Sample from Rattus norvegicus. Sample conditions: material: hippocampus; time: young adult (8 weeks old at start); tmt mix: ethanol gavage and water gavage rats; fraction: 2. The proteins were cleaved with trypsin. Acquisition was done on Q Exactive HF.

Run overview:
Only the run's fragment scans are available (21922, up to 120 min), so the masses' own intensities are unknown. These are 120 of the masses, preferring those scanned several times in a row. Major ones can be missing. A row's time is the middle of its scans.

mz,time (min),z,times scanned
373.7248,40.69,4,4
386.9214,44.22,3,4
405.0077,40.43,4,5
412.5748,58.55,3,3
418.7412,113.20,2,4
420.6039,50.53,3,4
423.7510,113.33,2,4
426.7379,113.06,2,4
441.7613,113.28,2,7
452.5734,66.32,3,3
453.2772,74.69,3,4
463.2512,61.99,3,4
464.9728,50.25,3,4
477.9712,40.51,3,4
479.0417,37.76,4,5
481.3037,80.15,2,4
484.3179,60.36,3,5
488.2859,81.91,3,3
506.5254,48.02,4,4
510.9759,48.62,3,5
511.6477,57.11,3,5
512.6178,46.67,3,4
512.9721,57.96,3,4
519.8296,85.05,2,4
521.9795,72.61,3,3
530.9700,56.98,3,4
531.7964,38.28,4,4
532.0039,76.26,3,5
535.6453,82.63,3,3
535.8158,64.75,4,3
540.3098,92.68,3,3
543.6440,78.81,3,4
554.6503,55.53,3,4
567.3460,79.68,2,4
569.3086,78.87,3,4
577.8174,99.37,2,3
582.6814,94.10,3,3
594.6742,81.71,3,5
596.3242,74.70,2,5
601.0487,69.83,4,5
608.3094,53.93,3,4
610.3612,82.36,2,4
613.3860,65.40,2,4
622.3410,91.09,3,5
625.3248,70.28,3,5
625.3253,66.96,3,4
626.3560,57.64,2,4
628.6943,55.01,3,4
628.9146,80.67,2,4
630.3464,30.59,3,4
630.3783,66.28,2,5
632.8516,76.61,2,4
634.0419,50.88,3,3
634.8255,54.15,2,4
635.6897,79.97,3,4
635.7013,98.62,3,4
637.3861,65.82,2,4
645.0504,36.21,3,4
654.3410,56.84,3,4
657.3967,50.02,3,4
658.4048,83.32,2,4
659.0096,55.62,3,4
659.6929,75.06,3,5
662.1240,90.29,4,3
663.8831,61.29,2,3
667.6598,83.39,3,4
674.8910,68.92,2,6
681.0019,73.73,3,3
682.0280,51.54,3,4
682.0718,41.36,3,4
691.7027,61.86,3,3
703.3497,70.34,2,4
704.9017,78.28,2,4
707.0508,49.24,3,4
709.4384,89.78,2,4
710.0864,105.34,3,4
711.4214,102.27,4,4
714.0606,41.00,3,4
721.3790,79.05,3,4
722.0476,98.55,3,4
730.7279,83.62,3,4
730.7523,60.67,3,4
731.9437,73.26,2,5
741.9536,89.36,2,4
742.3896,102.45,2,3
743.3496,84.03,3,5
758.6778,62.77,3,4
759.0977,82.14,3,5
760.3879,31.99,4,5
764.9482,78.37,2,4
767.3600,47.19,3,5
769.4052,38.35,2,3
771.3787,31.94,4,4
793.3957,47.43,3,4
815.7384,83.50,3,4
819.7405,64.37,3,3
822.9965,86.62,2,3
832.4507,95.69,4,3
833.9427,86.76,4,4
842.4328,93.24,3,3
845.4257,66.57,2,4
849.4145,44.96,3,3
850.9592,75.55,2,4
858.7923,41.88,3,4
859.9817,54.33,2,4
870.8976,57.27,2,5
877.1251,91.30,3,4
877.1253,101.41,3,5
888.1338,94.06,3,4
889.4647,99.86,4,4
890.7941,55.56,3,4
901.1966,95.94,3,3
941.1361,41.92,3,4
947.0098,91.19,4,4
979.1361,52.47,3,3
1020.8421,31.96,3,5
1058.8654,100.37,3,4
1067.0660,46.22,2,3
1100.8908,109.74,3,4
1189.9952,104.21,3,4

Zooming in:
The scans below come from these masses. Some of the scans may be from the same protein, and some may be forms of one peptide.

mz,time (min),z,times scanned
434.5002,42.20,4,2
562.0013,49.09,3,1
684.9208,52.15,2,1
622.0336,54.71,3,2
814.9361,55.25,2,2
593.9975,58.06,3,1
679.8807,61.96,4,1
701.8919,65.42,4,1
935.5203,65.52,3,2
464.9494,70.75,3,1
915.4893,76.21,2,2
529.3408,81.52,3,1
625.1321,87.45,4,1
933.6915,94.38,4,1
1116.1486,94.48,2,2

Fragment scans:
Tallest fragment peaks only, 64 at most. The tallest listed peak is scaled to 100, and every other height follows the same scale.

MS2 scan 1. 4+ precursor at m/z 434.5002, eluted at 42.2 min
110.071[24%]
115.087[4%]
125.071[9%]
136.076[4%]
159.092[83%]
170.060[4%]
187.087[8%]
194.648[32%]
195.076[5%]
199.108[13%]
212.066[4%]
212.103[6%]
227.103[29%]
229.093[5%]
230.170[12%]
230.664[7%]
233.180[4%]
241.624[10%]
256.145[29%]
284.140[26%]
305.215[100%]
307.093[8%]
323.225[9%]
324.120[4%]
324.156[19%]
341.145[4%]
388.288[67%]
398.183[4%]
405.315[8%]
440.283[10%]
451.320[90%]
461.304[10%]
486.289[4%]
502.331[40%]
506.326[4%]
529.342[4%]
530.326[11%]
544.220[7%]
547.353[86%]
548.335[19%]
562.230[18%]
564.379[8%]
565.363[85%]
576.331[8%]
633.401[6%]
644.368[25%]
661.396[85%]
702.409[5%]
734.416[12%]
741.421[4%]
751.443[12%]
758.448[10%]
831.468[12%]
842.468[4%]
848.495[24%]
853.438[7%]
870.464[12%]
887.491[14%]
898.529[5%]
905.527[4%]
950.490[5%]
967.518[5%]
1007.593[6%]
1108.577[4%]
Peak labels:
ion	m/z
y1+	451.32
y2+	565.36
y3+	751.44
y4+	848.50
b2+	547.35
b3+	661.40
b4+	758.45
b5+	887.49
y2-NH3+	548.34
y3-NH3+	734.42
y4-NH3+	831.47
b2-H2O+	529.34
b2-NH3+	530.33
b3-NH3+	644.37
b4-NH3+	741.42
b5-NH3+	870.46
b6-NH3+	967.52
a1+	405.32
a3+	633.40
internal PE-CO	199.11
internal NP	212.10
internal PE	227.10
internal NN	229.09
internal PW-CO	256.15
internal PW	284.14
internal PEP	324.16
internal NPE	341.15
internal PWN	398.18
imm(W)	159.09
intact tag	305.22
Top candidate: [TMTpro]-KNNPEPWNK[TMTpro]
Conf.: 98%
From: Cytochrome c oxidase subunit NDUFA4 (Ndufa4, A6IDY9)

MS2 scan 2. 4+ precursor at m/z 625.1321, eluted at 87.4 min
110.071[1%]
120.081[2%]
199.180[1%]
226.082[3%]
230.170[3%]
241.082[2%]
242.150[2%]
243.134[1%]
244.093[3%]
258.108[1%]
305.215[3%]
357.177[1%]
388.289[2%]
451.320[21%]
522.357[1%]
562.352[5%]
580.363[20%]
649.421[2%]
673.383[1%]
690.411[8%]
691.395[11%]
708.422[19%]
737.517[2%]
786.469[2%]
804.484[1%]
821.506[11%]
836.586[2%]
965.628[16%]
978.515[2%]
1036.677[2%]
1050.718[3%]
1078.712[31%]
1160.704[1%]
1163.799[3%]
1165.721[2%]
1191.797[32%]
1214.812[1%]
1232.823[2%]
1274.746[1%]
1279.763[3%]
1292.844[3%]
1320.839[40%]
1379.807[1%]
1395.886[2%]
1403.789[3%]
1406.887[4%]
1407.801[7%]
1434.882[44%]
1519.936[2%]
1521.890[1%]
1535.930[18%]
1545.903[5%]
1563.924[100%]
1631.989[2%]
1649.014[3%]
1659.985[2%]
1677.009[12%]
Peak labels:
ion	m/z
y1+	451.32
y2+	580.36
y3+	708.42
y4+	821.51
b1+	737.52
b2+	836.59
b3+	965.63
b4+	1078.71
b5+	1191.80
b6+	1320.84
b7+	1434.88
b8+	1563.92
b9+	1677.01
y2-H2O+	562.35
y3-H2O+	690.41
y3-NH3+	691.40
y4-NH3+	804.48
b8-H2O+	1545.90
b9-NH3+	1659.99
a4+	1050.72
a5+	1163.80
a6+	1292.84
a7+	1406.89
a8+	1535.93
a9+	1649.01
internal EN-H2O	226.08
internal IQ	242.15
internal EI	243.13
internal EN	244.09
internal QE	258.11
internal LEN	357.18
intact tag	305.22
Top candidate: [TMTpro]-K[TMTpro]VEILENEIIQEK[TMTpro]
Conf.: 99%
From: Coiled coil domain containing 88A (Ccdc88a, A0ABK0LW68)

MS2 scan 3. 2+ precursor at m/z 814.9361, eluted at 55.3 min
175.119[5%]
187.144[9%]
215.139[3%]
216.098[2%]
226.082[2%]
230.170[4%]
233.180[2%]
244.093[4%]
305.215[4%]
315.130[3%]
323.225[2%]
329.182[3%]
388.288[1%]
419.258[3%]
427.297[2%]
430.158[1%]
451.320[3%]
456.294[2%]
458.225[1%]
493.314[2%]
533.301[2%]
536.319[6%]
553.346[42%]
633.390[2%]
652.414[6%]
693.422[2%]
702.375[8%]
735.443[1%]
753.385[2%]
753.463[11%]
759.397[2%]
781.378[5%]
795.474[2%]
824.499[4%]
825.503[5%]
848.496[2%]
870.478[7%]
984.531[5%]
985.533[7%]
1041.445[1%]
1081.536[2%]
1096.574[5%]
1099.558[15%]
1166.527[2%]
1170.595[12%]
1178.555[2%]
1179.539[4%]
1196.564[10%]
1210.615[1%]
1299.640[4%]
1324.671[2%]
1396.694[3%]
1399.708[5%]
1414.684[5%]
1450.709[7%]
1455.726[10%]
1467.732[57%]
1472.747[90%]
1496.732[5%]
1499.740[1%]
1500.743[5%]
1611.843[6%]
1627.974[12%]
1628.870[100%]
Peak labels:
ion	m/z
y1+	451.32
y4+	848.50
y6+	1096.57
y7+	1210.62
b1+	419.26
b2+	533.30
b4+	781.38
b7+	1178.56
a4+	753.39
p+	1628.87
intact tag	305.22
Top candidate: [TMTpro]-NNPEPWNK[TMTpro] + a sodium ion in place of a proton (+21.982 Da) (site open)
Conf.: 35%
From: Cytochrome c oxidase subunit NDUFA4 (Ndufa4, A6IDY9), if the peptide is right

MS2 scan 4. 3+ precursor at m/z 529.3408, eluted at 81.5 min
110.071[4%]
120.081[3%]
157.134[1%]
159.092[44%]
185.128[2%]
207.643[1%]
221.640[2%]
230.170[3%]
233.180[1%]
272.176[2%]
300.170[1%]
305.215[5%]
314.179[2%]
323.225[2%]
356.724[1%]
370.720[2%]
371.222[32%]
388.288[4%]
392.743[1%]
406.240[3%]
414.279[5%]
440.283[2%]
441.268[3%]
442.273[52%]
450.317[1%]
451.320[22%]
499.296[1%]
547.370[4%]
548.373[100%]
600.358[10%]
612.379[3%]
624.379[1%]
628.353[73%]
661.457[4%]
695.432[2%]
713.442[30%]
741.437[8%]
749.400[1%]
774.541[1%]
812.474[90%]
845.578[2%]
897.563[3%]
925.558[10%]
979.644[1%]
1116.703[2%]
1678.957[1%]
Peak labels:
ion	m/z
y1+	451.32
y2+	548.37
y3+	661.46
y4+	774.54
y5+	845.58
b1+	442.27
b1++	221.64
b2+	628.35
b3+	741.44
b3++	371.22
b4+	812.47
b5+	925.56
a1+	414.28
a2+	600.36
a3+	713.44
a5+	897.56
internal IA-CO	157.13
internal IA	185.13
internal WI-CO	272.18
internal WI	300.17
imm(H)	110.07
imm(W)	159.09
intact tag	305.22
Top candidate: [TMTpro]-HWIALIPK[TMTpro]
Conf.: 99%
From: RING finger protein 150 (Rnf150, D3ZV56)

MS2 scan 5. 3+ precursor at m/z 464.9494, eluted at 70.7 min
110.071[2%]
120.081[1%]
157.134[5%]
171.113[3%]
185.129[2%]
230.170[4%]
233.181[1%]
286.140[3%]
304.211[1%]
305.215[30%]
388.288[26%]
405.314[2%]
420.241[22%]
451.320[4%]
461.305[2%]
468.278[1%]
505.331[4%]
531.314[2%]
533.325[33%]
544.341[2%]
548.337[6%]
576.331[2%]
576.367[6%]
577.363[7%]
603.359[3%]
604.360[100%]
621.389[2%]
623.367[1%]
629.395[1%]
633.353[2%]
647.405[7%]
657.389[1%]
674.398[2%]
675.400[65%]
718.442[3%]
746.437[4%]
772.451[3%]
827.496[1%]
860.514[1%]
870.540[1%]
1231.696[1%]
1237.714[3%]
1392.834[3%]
Peak labels:
ion	m/z
y1+	451.32
y5+	860.51
b1+	420.24
b2+	533.33
y4-NH3+	746.44
a2+	505.33
p+	1392.83
intact tag	305.22
Top candidate: [TMTpro]-DLPSPQK[TMTpro]
Conf.: 85%

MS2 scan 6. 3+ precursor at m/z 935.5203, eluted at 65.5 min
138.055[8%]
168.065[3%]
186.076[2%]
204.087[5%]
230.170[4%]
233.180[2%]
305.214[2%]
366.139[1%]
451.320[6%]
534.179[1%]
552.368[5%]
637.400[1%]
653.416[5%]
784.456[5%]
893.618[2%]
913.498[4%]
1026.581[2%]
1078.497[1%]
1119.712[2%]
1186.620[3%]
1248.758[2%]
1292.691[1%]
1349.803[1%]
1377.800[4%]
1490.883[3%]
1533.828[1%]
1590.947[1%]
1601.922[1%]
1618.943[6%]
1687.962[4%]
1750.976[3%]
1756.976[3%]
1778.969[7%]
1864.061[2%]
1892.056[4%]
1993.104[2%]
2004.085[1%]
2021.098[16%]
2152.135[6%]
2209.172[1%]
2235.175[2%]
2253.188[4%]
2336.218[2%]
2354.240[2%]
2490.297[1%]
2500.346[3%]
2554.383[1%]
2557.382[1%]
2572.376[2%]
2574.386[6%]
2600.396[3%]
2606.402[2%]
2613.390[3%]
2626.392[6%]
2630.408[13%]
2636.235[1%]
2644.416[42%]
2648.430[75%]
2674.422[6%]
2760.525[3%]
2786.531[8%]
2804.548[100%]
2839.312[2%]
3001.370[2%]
Peak labels:
ion	m/z
y1+	451.32
y2+	552.37
y3+	653.42
y4+	784.46
y5+	913.50
y6+	1026.58
y7+	1186.62
b2+	893.62
b4+	1119.71
b5+	1248.76
b6+	1377.80
b7+	1490.88
b8+	1618.94
b9+	1778.97
b10+	1892.06
b11+	2021.10
b12+	2152.14
b13+	2253.19
b14+	2354.24
b8-NH3+	1601.92
b11-NH3+	2004.09
b13-H2O+	2235.18
b14-H2O+	2336.22
a6+	1349.80
a8+	1590.95
a9+	1750.98
a10+	1864.06
a11+	1993.10
p+	2804.55
intact tag	305.21
Top candidate: [TMTpro]-K[TMTpro]RPEEELQC[Carbamidomethyl]LEMTTK[TMTpro]
Conf.: 99%
From: Leucine rich repeat containing 7 (Lrrc7, A0A8I6G9P9)

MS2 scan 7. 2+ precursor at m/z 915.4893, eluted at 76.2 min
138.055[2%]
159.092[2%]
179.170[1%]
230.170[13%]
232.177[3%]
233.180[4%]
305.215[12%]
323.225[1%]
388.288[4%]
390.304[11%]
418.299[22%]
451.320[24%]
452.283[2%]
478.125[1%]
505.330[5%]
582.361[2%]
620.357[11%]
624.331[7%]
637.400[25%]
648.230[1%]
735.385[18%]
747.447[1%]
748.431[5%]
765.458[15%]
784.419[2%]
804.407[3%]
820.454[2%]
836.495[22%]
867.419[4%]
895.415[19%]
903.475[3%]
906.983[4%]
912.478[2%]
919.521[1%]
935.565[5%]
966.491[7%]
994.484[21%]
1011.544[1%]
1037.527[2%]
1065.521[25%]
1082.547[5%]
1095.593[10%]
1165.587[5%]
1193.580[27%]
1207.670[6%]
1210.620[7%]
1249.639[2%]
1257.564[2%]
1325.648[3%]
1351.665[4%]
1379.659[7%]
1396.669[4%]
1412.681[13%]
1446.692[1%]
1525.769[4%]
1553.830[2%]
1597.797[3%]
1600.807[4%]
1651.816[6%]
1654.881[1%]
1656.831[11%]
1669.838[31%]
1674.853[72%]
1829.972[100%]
Peak labels:
ion	m/z
y1+	451.32
y2+	637.40
y3+	765.46
y4+	836.50
y5+	935.57
y6+	1095.59
y7+	1210.62
y8+	1325.65
y9+	1412.68
b1+	418.30
b2+	505.33
b3+	620.36
b4+	735.39
b5+	895.42
b6+	994.48
b7+	1065.52
b8+	1193.58
b9+	1379.66
y3-H2O+	747.45
y3-NH3+	748.43
a1+	390.30
a5+	867.42
a6+	966.49
a7+	1037.53
a8+	1165.59
a9+	1351.67
p-NH3++	906.98
p+	1829.97
internal SDDC[Carbamidomethyl]	478.13
imm(W)	159.09
intact tag	305.22
Top candidate: [TMTpro]-ISDDC[Carbamidomethyl]VAQWK[TMTpro]
Conf.: 99%
From: Tyrosine--tRNA ligase, cytoplasmic (Yars1, Q4KM49)

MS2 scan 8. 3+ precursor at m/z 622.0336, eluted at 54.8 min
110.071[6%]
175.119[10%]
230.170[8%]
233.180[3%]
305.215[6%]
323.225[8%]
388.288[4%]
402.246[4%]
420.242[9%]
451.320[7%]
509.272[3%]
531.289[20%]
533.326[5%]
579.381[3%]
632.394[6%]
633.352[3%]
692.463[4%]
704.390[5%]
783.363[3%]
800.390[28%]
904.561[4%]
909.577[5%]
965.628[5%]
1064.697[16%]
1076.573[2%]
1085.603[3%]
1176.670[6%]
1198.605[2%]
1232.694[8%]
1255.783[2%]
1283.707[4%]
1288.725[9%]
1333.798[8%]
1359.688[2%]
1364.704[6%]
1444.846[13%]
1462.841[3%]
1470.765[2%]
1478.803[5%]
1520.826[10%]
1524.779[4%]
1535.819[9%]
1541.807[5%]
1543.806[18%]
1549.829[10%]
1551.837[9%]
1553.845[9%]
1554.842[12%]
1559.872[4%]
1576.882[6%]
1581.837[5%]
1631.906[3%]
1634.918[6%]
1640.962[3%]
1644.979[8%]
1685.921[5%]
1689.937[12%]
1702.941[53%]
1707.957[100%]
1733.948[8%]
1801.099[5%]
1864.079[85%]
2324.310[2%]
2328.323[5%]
Peak labels:
ion	m/z
y1+	175.12
y3+	402.25
y4+	531.29
y7+	800.39
y8+	1232.69
y10+	1444.85
b1+	420.24
b2+	533.33
b3+	632.39
b4+	1064.70
b7+	1333.80
b8+	1462.84
b9+	1576.88
y7-NH3+	783.36
p+	1864.08
intact tag	305.22
Top candidate: [TMTpro]-DLVK[TMTpro]PGDENLR
Conf.: 99%
From: GRIP1-associated protein 1 (Gripap1, Q9JHZ4)

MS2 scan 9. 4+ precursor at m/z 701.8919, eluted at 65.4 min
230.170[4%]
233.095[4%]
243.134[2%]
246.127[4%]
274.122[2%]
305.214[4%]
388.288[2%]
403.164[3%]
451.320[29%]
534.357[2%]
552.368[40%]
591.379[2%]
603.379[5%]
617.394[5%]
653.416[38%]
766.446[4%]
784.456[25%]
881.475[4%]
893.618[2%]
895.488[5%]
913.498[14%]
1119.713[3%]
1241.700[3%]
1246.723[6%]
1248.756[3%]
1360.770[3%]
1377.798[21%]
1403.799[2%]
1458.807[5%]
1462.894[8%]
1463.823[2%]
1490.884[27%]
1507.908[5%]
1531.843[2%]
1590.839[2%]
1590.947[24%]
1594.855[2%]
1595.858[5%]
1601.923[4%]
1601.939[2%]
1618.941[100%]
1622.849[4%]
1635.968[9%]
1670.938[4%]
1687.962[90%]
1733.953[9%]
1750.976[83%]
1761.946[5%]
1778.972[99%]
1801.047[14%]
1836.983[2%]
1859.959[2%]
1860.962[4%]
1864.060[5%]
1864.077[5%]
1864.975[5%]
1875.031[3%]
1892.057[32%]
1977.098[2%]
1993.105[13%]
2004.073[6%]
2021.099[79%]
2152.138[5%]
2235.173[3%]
Same neutral mass as scan 6, in a different charge state and at about the same time. Shared peaks include scan 6's b10+, b11+, b12+, y1+, y2+, y3+, y4+ and y5+.
Peak labels:
ion	m/z
y1+	451.32
y2+	552.37
y3+	653.42
y4+	784.46
y5+	913.50
b2+	893.62
b4+	1119.71
b5+	1248.76
b6+	1377.80
b7+	1490.88
b8+	1618.94
b9+	1778.97
b10+	1892.06
b11+	2021.10
b12+	2152.14
y2-H2O+	534.36
y4-H2O+	766.45
y5-H2O+	895.49
b6-NH3+	1360.77
b8-NH3+	1601.92
b9-NH3+	1761.95
b9-NH3++	881.48
b10-NH3+	1875.03
b11-NH3+	2004.07
b13-H2O+	2235.17
a7+	1462.89
a8+	1590.95
a9+	1750.98
a10+	1864.06
a11+	1993.11
internal MT	233.10
internal EL	243.13
internal C[Carbamidomethyl]L-CO	246.13
internal C[Carbamidomethyl]L	274.12
internal C[Carbamidomethyl]LE	403.16
intact tag	305.21
Top candidate: [TMTpro]-K[TMTpro]RPEEELQC[Carbamidomethyl]LEMTTK[TMTpro]
Conf.: 99%
From: Leucine rich repeat containing 7 (Lrrc7, A0A8I6G9P9)

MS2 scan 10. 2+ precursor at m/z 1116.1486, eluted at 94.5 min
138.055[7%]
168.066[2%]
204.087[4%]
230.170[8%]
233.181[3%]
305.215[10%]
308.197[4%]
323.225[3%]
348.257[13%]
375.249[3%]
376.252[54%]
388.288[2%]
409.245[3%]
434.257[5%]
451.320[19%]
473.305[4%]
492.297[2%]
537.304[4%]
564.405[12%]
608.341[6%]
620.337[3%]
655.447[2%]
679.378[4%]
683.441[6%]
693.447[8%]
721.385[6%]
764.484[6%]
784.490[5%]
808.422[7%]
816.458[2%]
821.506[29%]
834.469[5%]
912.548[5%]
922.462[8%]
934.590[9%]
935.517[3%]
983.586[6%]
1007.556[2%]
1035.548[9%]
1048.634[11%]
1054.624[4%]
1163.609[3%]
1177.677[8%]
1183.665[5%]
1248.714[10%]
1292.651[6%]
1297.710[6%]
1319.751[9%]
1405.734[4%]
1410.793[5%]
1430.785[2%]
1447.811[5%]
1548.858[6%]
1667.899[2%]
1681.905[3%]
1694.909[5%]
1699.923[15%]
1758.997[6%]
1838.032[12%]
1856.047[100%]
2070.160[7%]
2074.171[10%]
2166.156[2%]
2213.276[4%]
Peak labels:
ion	m/z
y1+	451.32
y2+	564.41
y3+	693.45
y4+	764.48
y5+	821.51
y6+	934.59
y7+	1048.63
y8+	1177.68
y9+	1248.71
y10+	1319.75
y11+	1447.81
y12+	1548.86
y14+	1759.00
y15+	1856.05
b1+	376.25
b2+	473.31
b4+	683.44
b5+	784.49
b6+	912.55
b7+	983.59
b8+	1054.62
b9+	1183.67
b10+	1297.71
b11+	1410.79
b14+	1667.90
y11-NH3+	1430.79
y15-H2O+	1838.03
a1+	348.26
a4+	655.45
internal PPL	308.20
internal PPLT	409.25
internal PPLTQ	537.30
internal PPLTQA	608.34
intact tag	305.22
Top candidate: [TMTpro]-APPLTQAAENIGAELK[TMTpro]
Conf.: 99%
From: Proton-coupled zinc antiporter SLC30A9, mitochondrial (Slc30a9, A0A8I5ZUD8)

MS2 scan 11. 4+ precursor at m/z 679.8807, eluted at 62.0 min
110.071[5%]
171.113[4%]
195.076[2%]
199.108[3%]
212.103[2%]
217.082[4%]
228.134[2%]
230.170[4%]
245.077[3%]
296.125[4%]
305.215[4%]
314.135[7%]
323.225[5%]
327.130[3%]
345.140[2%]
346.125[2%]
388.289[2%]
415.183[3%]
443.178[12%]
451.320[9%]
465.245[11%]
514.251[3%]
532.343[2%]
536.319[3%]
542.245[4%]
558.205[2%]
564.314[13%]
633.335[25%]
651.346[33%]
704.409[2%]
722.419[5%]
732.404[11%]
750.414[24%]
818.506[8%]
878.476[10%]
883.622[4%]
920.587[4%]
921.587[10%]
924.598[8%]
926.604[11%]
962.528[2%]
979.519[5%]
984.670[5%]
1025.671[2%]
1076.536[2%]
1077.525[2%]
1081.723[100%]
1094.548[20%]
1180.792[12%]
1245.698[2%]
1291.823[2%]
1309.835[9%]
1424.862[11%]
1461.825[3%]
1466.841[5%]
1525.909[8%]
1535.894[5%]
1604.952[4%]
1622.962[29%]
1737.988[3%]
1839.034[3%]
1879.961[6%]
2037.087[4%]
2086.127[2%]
Peak labels:
ion	m/z
y1+	451.32
y2+	883.62
y3+	984.67
y4+	1081.72
y5+	1180.79
y6+	1309.84
y7+	1424.86
y8+	1525.91
y9+	1622.96
y10+	1737.99
y11+	1839.03
b1+	465.25
b2+	564.31
b3+	651.35
b4+	750.41
b5+	878.48
b6+	979.52
b7+	1094.55
y6-H2O+	1291.82
y9-H2O+	1604.95
b3-H2O+	633.34
b4-H2O+	732.40
b7-H2O+	1076.54
b7-NH3+	1077.53
a2+	536.32
a4+	722.42
internal PT-CO	171.11
internal PT	199.11
internal TD	217.08
internal VQ	228.13
internal DE	245.08
internal TDP-H2O	296.13
internal TDP	314.14
internal QTD-H2O	327.13
internal QTD	345.14
internal TDE	346.13
internal TDPT	415.18
internal PTDE	443.18
internal PTDEV	542.25
intact tag	305.22
Top candidate: [TMTpro]-C[Carbamidomethyl]VSVQTDPTDEVPTK[TMTpro]K[TMTpro]
Conf.: 99%
From: Protein SON (Son, F1MAQ7)

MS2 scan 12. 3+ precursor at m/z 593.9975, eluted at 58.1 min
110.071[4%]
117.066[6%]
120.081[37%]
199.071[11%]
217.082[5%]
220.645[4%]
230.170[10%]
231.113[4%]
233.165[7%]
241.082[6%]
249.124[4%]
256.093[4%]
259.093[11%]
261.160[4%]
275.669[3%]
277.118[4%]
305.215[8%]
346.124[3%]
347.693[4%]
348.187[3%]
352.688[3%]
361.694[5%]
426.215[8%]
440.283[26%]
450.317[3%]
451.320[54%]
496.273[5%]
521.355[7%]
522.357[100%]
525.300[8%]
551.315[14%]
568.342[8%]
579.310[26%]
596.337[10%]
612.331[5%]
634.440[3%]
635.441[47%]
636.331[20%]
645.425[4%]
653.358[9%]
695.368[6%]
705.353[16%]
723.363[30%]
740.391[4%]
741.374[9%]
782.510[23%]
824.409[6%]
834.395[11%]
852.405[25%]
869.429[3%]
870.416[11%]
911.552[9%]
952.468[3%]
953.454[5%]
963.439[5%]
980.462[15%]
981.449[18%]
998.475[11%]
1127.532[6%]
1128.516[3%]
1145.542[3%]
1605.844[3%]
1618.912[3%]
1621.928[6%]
Peak labels:
ion	m/z
y1+	451.32
y2+	522.36
y3+	635.44
y4+	782.51
y5+	911.55
b2+	596.34
b3+	653.36
b4+	740.39
b5+	869.43
b6+	998.48
b7+	1145.54
b2-NH3+	579.31
b3-NH3+	636.33
b4-NH3+	723.36
b5-NH3+	852.41
b6-H2O+	980.46
b6-NH3+	981.45
b7-H2O+	1127.53
b7-NH3+	1128.52
a2+	568.34
internal SE-H2O	199.07
internal SE	217.08
internal FL-CO	233.17
internal EE-H2O	241.08
internal EF-CO	249.12
internal EE	259.09
internal FL	261.16
internal EF	277.12
internal SEE	346.12
imm(F)	120.08
intact tag	305.22
Top candidate: [TMTpro]-QYGSEEFLAK[TMTpro]
Conf.: 99%
From: T-complex protein 1 subunit theta (Cct8, D4ACB8)

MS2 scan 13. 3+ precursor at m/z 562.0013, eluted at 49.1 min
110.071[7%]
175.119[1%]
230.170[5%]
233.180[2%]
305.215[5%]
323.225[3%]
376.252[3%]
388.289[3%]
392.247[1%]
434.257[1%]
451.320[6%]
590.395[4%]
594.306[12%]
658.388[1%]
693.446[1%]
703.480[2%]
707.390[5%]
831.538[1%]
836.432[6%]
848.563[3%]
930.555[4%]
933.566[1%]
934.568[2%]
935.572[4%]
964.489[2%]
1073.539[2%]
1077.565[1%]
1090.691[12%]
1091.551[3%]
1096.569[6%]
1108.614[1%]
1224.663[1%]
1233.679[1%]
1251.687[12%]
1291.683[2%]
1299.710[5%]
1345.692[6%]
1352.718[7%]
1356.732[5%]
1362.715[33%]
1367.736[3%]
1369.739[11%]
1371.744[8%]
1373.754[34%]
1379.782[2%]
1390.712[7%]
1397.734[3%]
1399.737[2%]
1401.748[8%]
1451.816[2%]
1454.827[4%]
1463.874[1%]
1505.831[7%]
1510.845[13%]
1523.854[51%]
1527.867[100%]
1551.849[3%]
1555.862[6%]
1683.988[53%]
Peak labels:
ion	m/z
y1+	451.32
y4+	848.56
y6+	1090.69
b1+	392.25
b3+	594.31
b4+	707.39
b5+	836.43
b6+	964.49
b7+	1077.57
b8+	1233.68
y2-NH3+	590.40
y3-NH3+	703.48
y4-NH3+	831.54
p+	1683.99
intact tag	305.22
Top candidate: [TMTpro]-SSDLEQLRK[TMTpro]
Conf.: 90%
From: Proton-coupled zinc antiporter SLC30A9, mitochondrial (Slc30a9, A0A8I5ZUD8)

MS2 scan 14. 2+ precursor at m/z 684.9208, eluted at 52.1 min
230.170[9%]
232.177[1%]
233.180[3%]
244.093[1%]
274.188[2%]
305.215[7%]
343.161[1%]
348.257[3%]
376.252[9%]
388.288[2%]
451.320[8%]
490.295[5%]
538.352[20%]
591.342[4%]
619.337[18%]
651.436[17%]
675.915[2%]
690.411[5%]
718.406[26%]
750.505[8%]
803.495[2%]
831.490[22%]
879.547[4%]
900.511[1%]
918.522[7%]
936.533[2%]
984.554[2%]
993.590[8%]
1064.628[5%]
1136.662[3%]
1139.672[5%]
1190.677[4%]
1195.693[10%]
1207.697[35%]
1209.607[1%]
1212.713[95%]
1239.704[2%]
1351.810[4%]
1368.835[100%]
Peak labels:
ion	m/z
y1+	451.32
y2+	538.35
y3+	651.44
y4+	750.51
y5+	879.55
y6+	993.59
b1+	376.25
b2+	490.30
b3+	619.34
b4+	718.41
b5+	831.49
b6+	918.52
b6-H2O+	900.51
a1+	348.26
a3+	591.34
a4+	690.41
a5+	803.50
p-H2O++	675.92
p+	1368.84
internal NEV	343.16
intact tag	305.22
Top candidate: [TMTpro]-ANEVISK[TMTpro]
Conf.: 99%
From: T-complex protein 1 subunit theta (Cct8, D4ACB8)

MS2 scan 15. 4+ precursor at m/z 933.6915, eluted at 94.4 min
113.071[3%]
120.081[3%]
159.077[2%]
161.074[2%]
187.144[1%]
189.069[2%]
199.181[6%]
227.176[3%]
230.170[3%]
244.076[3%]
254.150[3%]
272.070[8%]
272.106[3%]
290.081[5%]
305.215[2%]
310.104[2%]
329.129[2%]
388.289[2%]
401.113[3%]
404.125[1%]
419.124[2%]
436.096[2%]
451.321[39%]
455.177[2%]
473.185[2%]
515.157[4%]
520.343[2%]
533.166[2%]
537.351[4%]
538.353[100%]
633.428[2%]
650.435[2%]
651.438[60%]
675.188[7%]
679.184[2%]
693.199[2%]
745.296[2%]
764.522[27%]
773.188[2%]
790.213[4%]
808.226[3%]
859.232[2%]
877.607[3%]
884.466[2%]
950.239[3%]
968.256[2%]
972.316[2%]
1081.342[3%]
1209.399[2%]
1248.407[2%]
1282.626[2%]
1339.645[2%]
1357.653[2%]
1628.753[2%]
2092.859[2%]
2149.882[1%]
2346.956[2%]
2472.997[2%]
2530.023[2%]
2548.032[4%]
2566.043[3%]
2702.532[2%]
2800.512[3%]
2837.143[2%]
Peak labels: nothing assigned
Top candidate: unidentified

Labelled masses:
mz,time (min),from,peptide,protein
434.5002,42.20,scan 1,[TMTpro]-KNNPEPWNK[TMTpro],Ndufa4
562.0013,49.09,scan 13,[TMTpro]-SSDLEQLRK[TMTpro],Slc30a9
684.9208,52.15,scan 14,[TMTpro]-ANEVISK[TMTpro],Cct8
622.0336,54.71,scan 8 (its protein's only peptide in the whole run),[TMTpro]-DLVK[TMTpro]PGDENLR,Gripap1 (rests on one peptide)
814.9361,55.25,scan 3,"[TMTpro]-NNPEPWNK[TMTpro] and a sodium ion in place of a proton (+21.982 Da), position not fixed by the fragments (only a guess)","Ndufa4, if the peptide is right"
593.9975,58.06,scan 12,[TMTpro]-QYGSEEFLAK[TMTpro],Cct8
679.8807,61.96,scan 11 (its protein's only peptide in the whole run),[TMTpro]-C[Carbamidomethyl]VSVQTDPTDEVPTK[TMTpro]K[TMTpro],Son (rests on one peptide)
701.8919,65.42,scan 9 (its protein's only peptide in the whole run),[TMTpro]-K[TMTpro]RPEEELQC[Carbamidomethyl]LEMTTK[TMTpro],Lrrc7 (rests on one peptide)
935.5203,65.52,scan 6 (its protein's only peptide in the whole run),[TMTpro]-K[TMTpro]RPEEELQC[Carbamidomethyl]LEMTTK[TMTpro],Lrrc7 (rests on one peptide)
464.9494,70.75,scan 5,[TMTpro]-DLPSPQK[TMTpro],-
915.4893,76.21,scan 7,[TMTpro]-ISDDC[Carbamidomethyl]VAQWK[TMTpro],Yars1
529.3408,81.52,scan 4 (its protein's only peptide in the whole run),[TMTpro]-HWIALIPK[TMTpro],Rnf150 (rests on one peptide)
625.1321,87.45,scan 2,[TMTpro]-K[TMTpro]VEILENEIIQEK[TMTpro],Ccdc88a
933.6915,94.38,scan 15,unlabelled,-
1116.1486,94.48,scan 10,[TMTpro]-APPLTQAAENIGAELK[TMTpro],Slc30a9

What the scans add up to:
- Scans 10 and 13: 2 peptides of Proton-coupled zinc antiporter SLC30A9, mitochondrial (Slc30a9, A0A8I5ZUD8). These scans cover residues 84-99 and 143-151 of its 567 residues.
- Scans 12 and 14: 2 peptides of T-complex protein 1 subunit theta (Cct8, D4ACB8). These scans cover residues 172-181 and 460-466 of its 548 residues.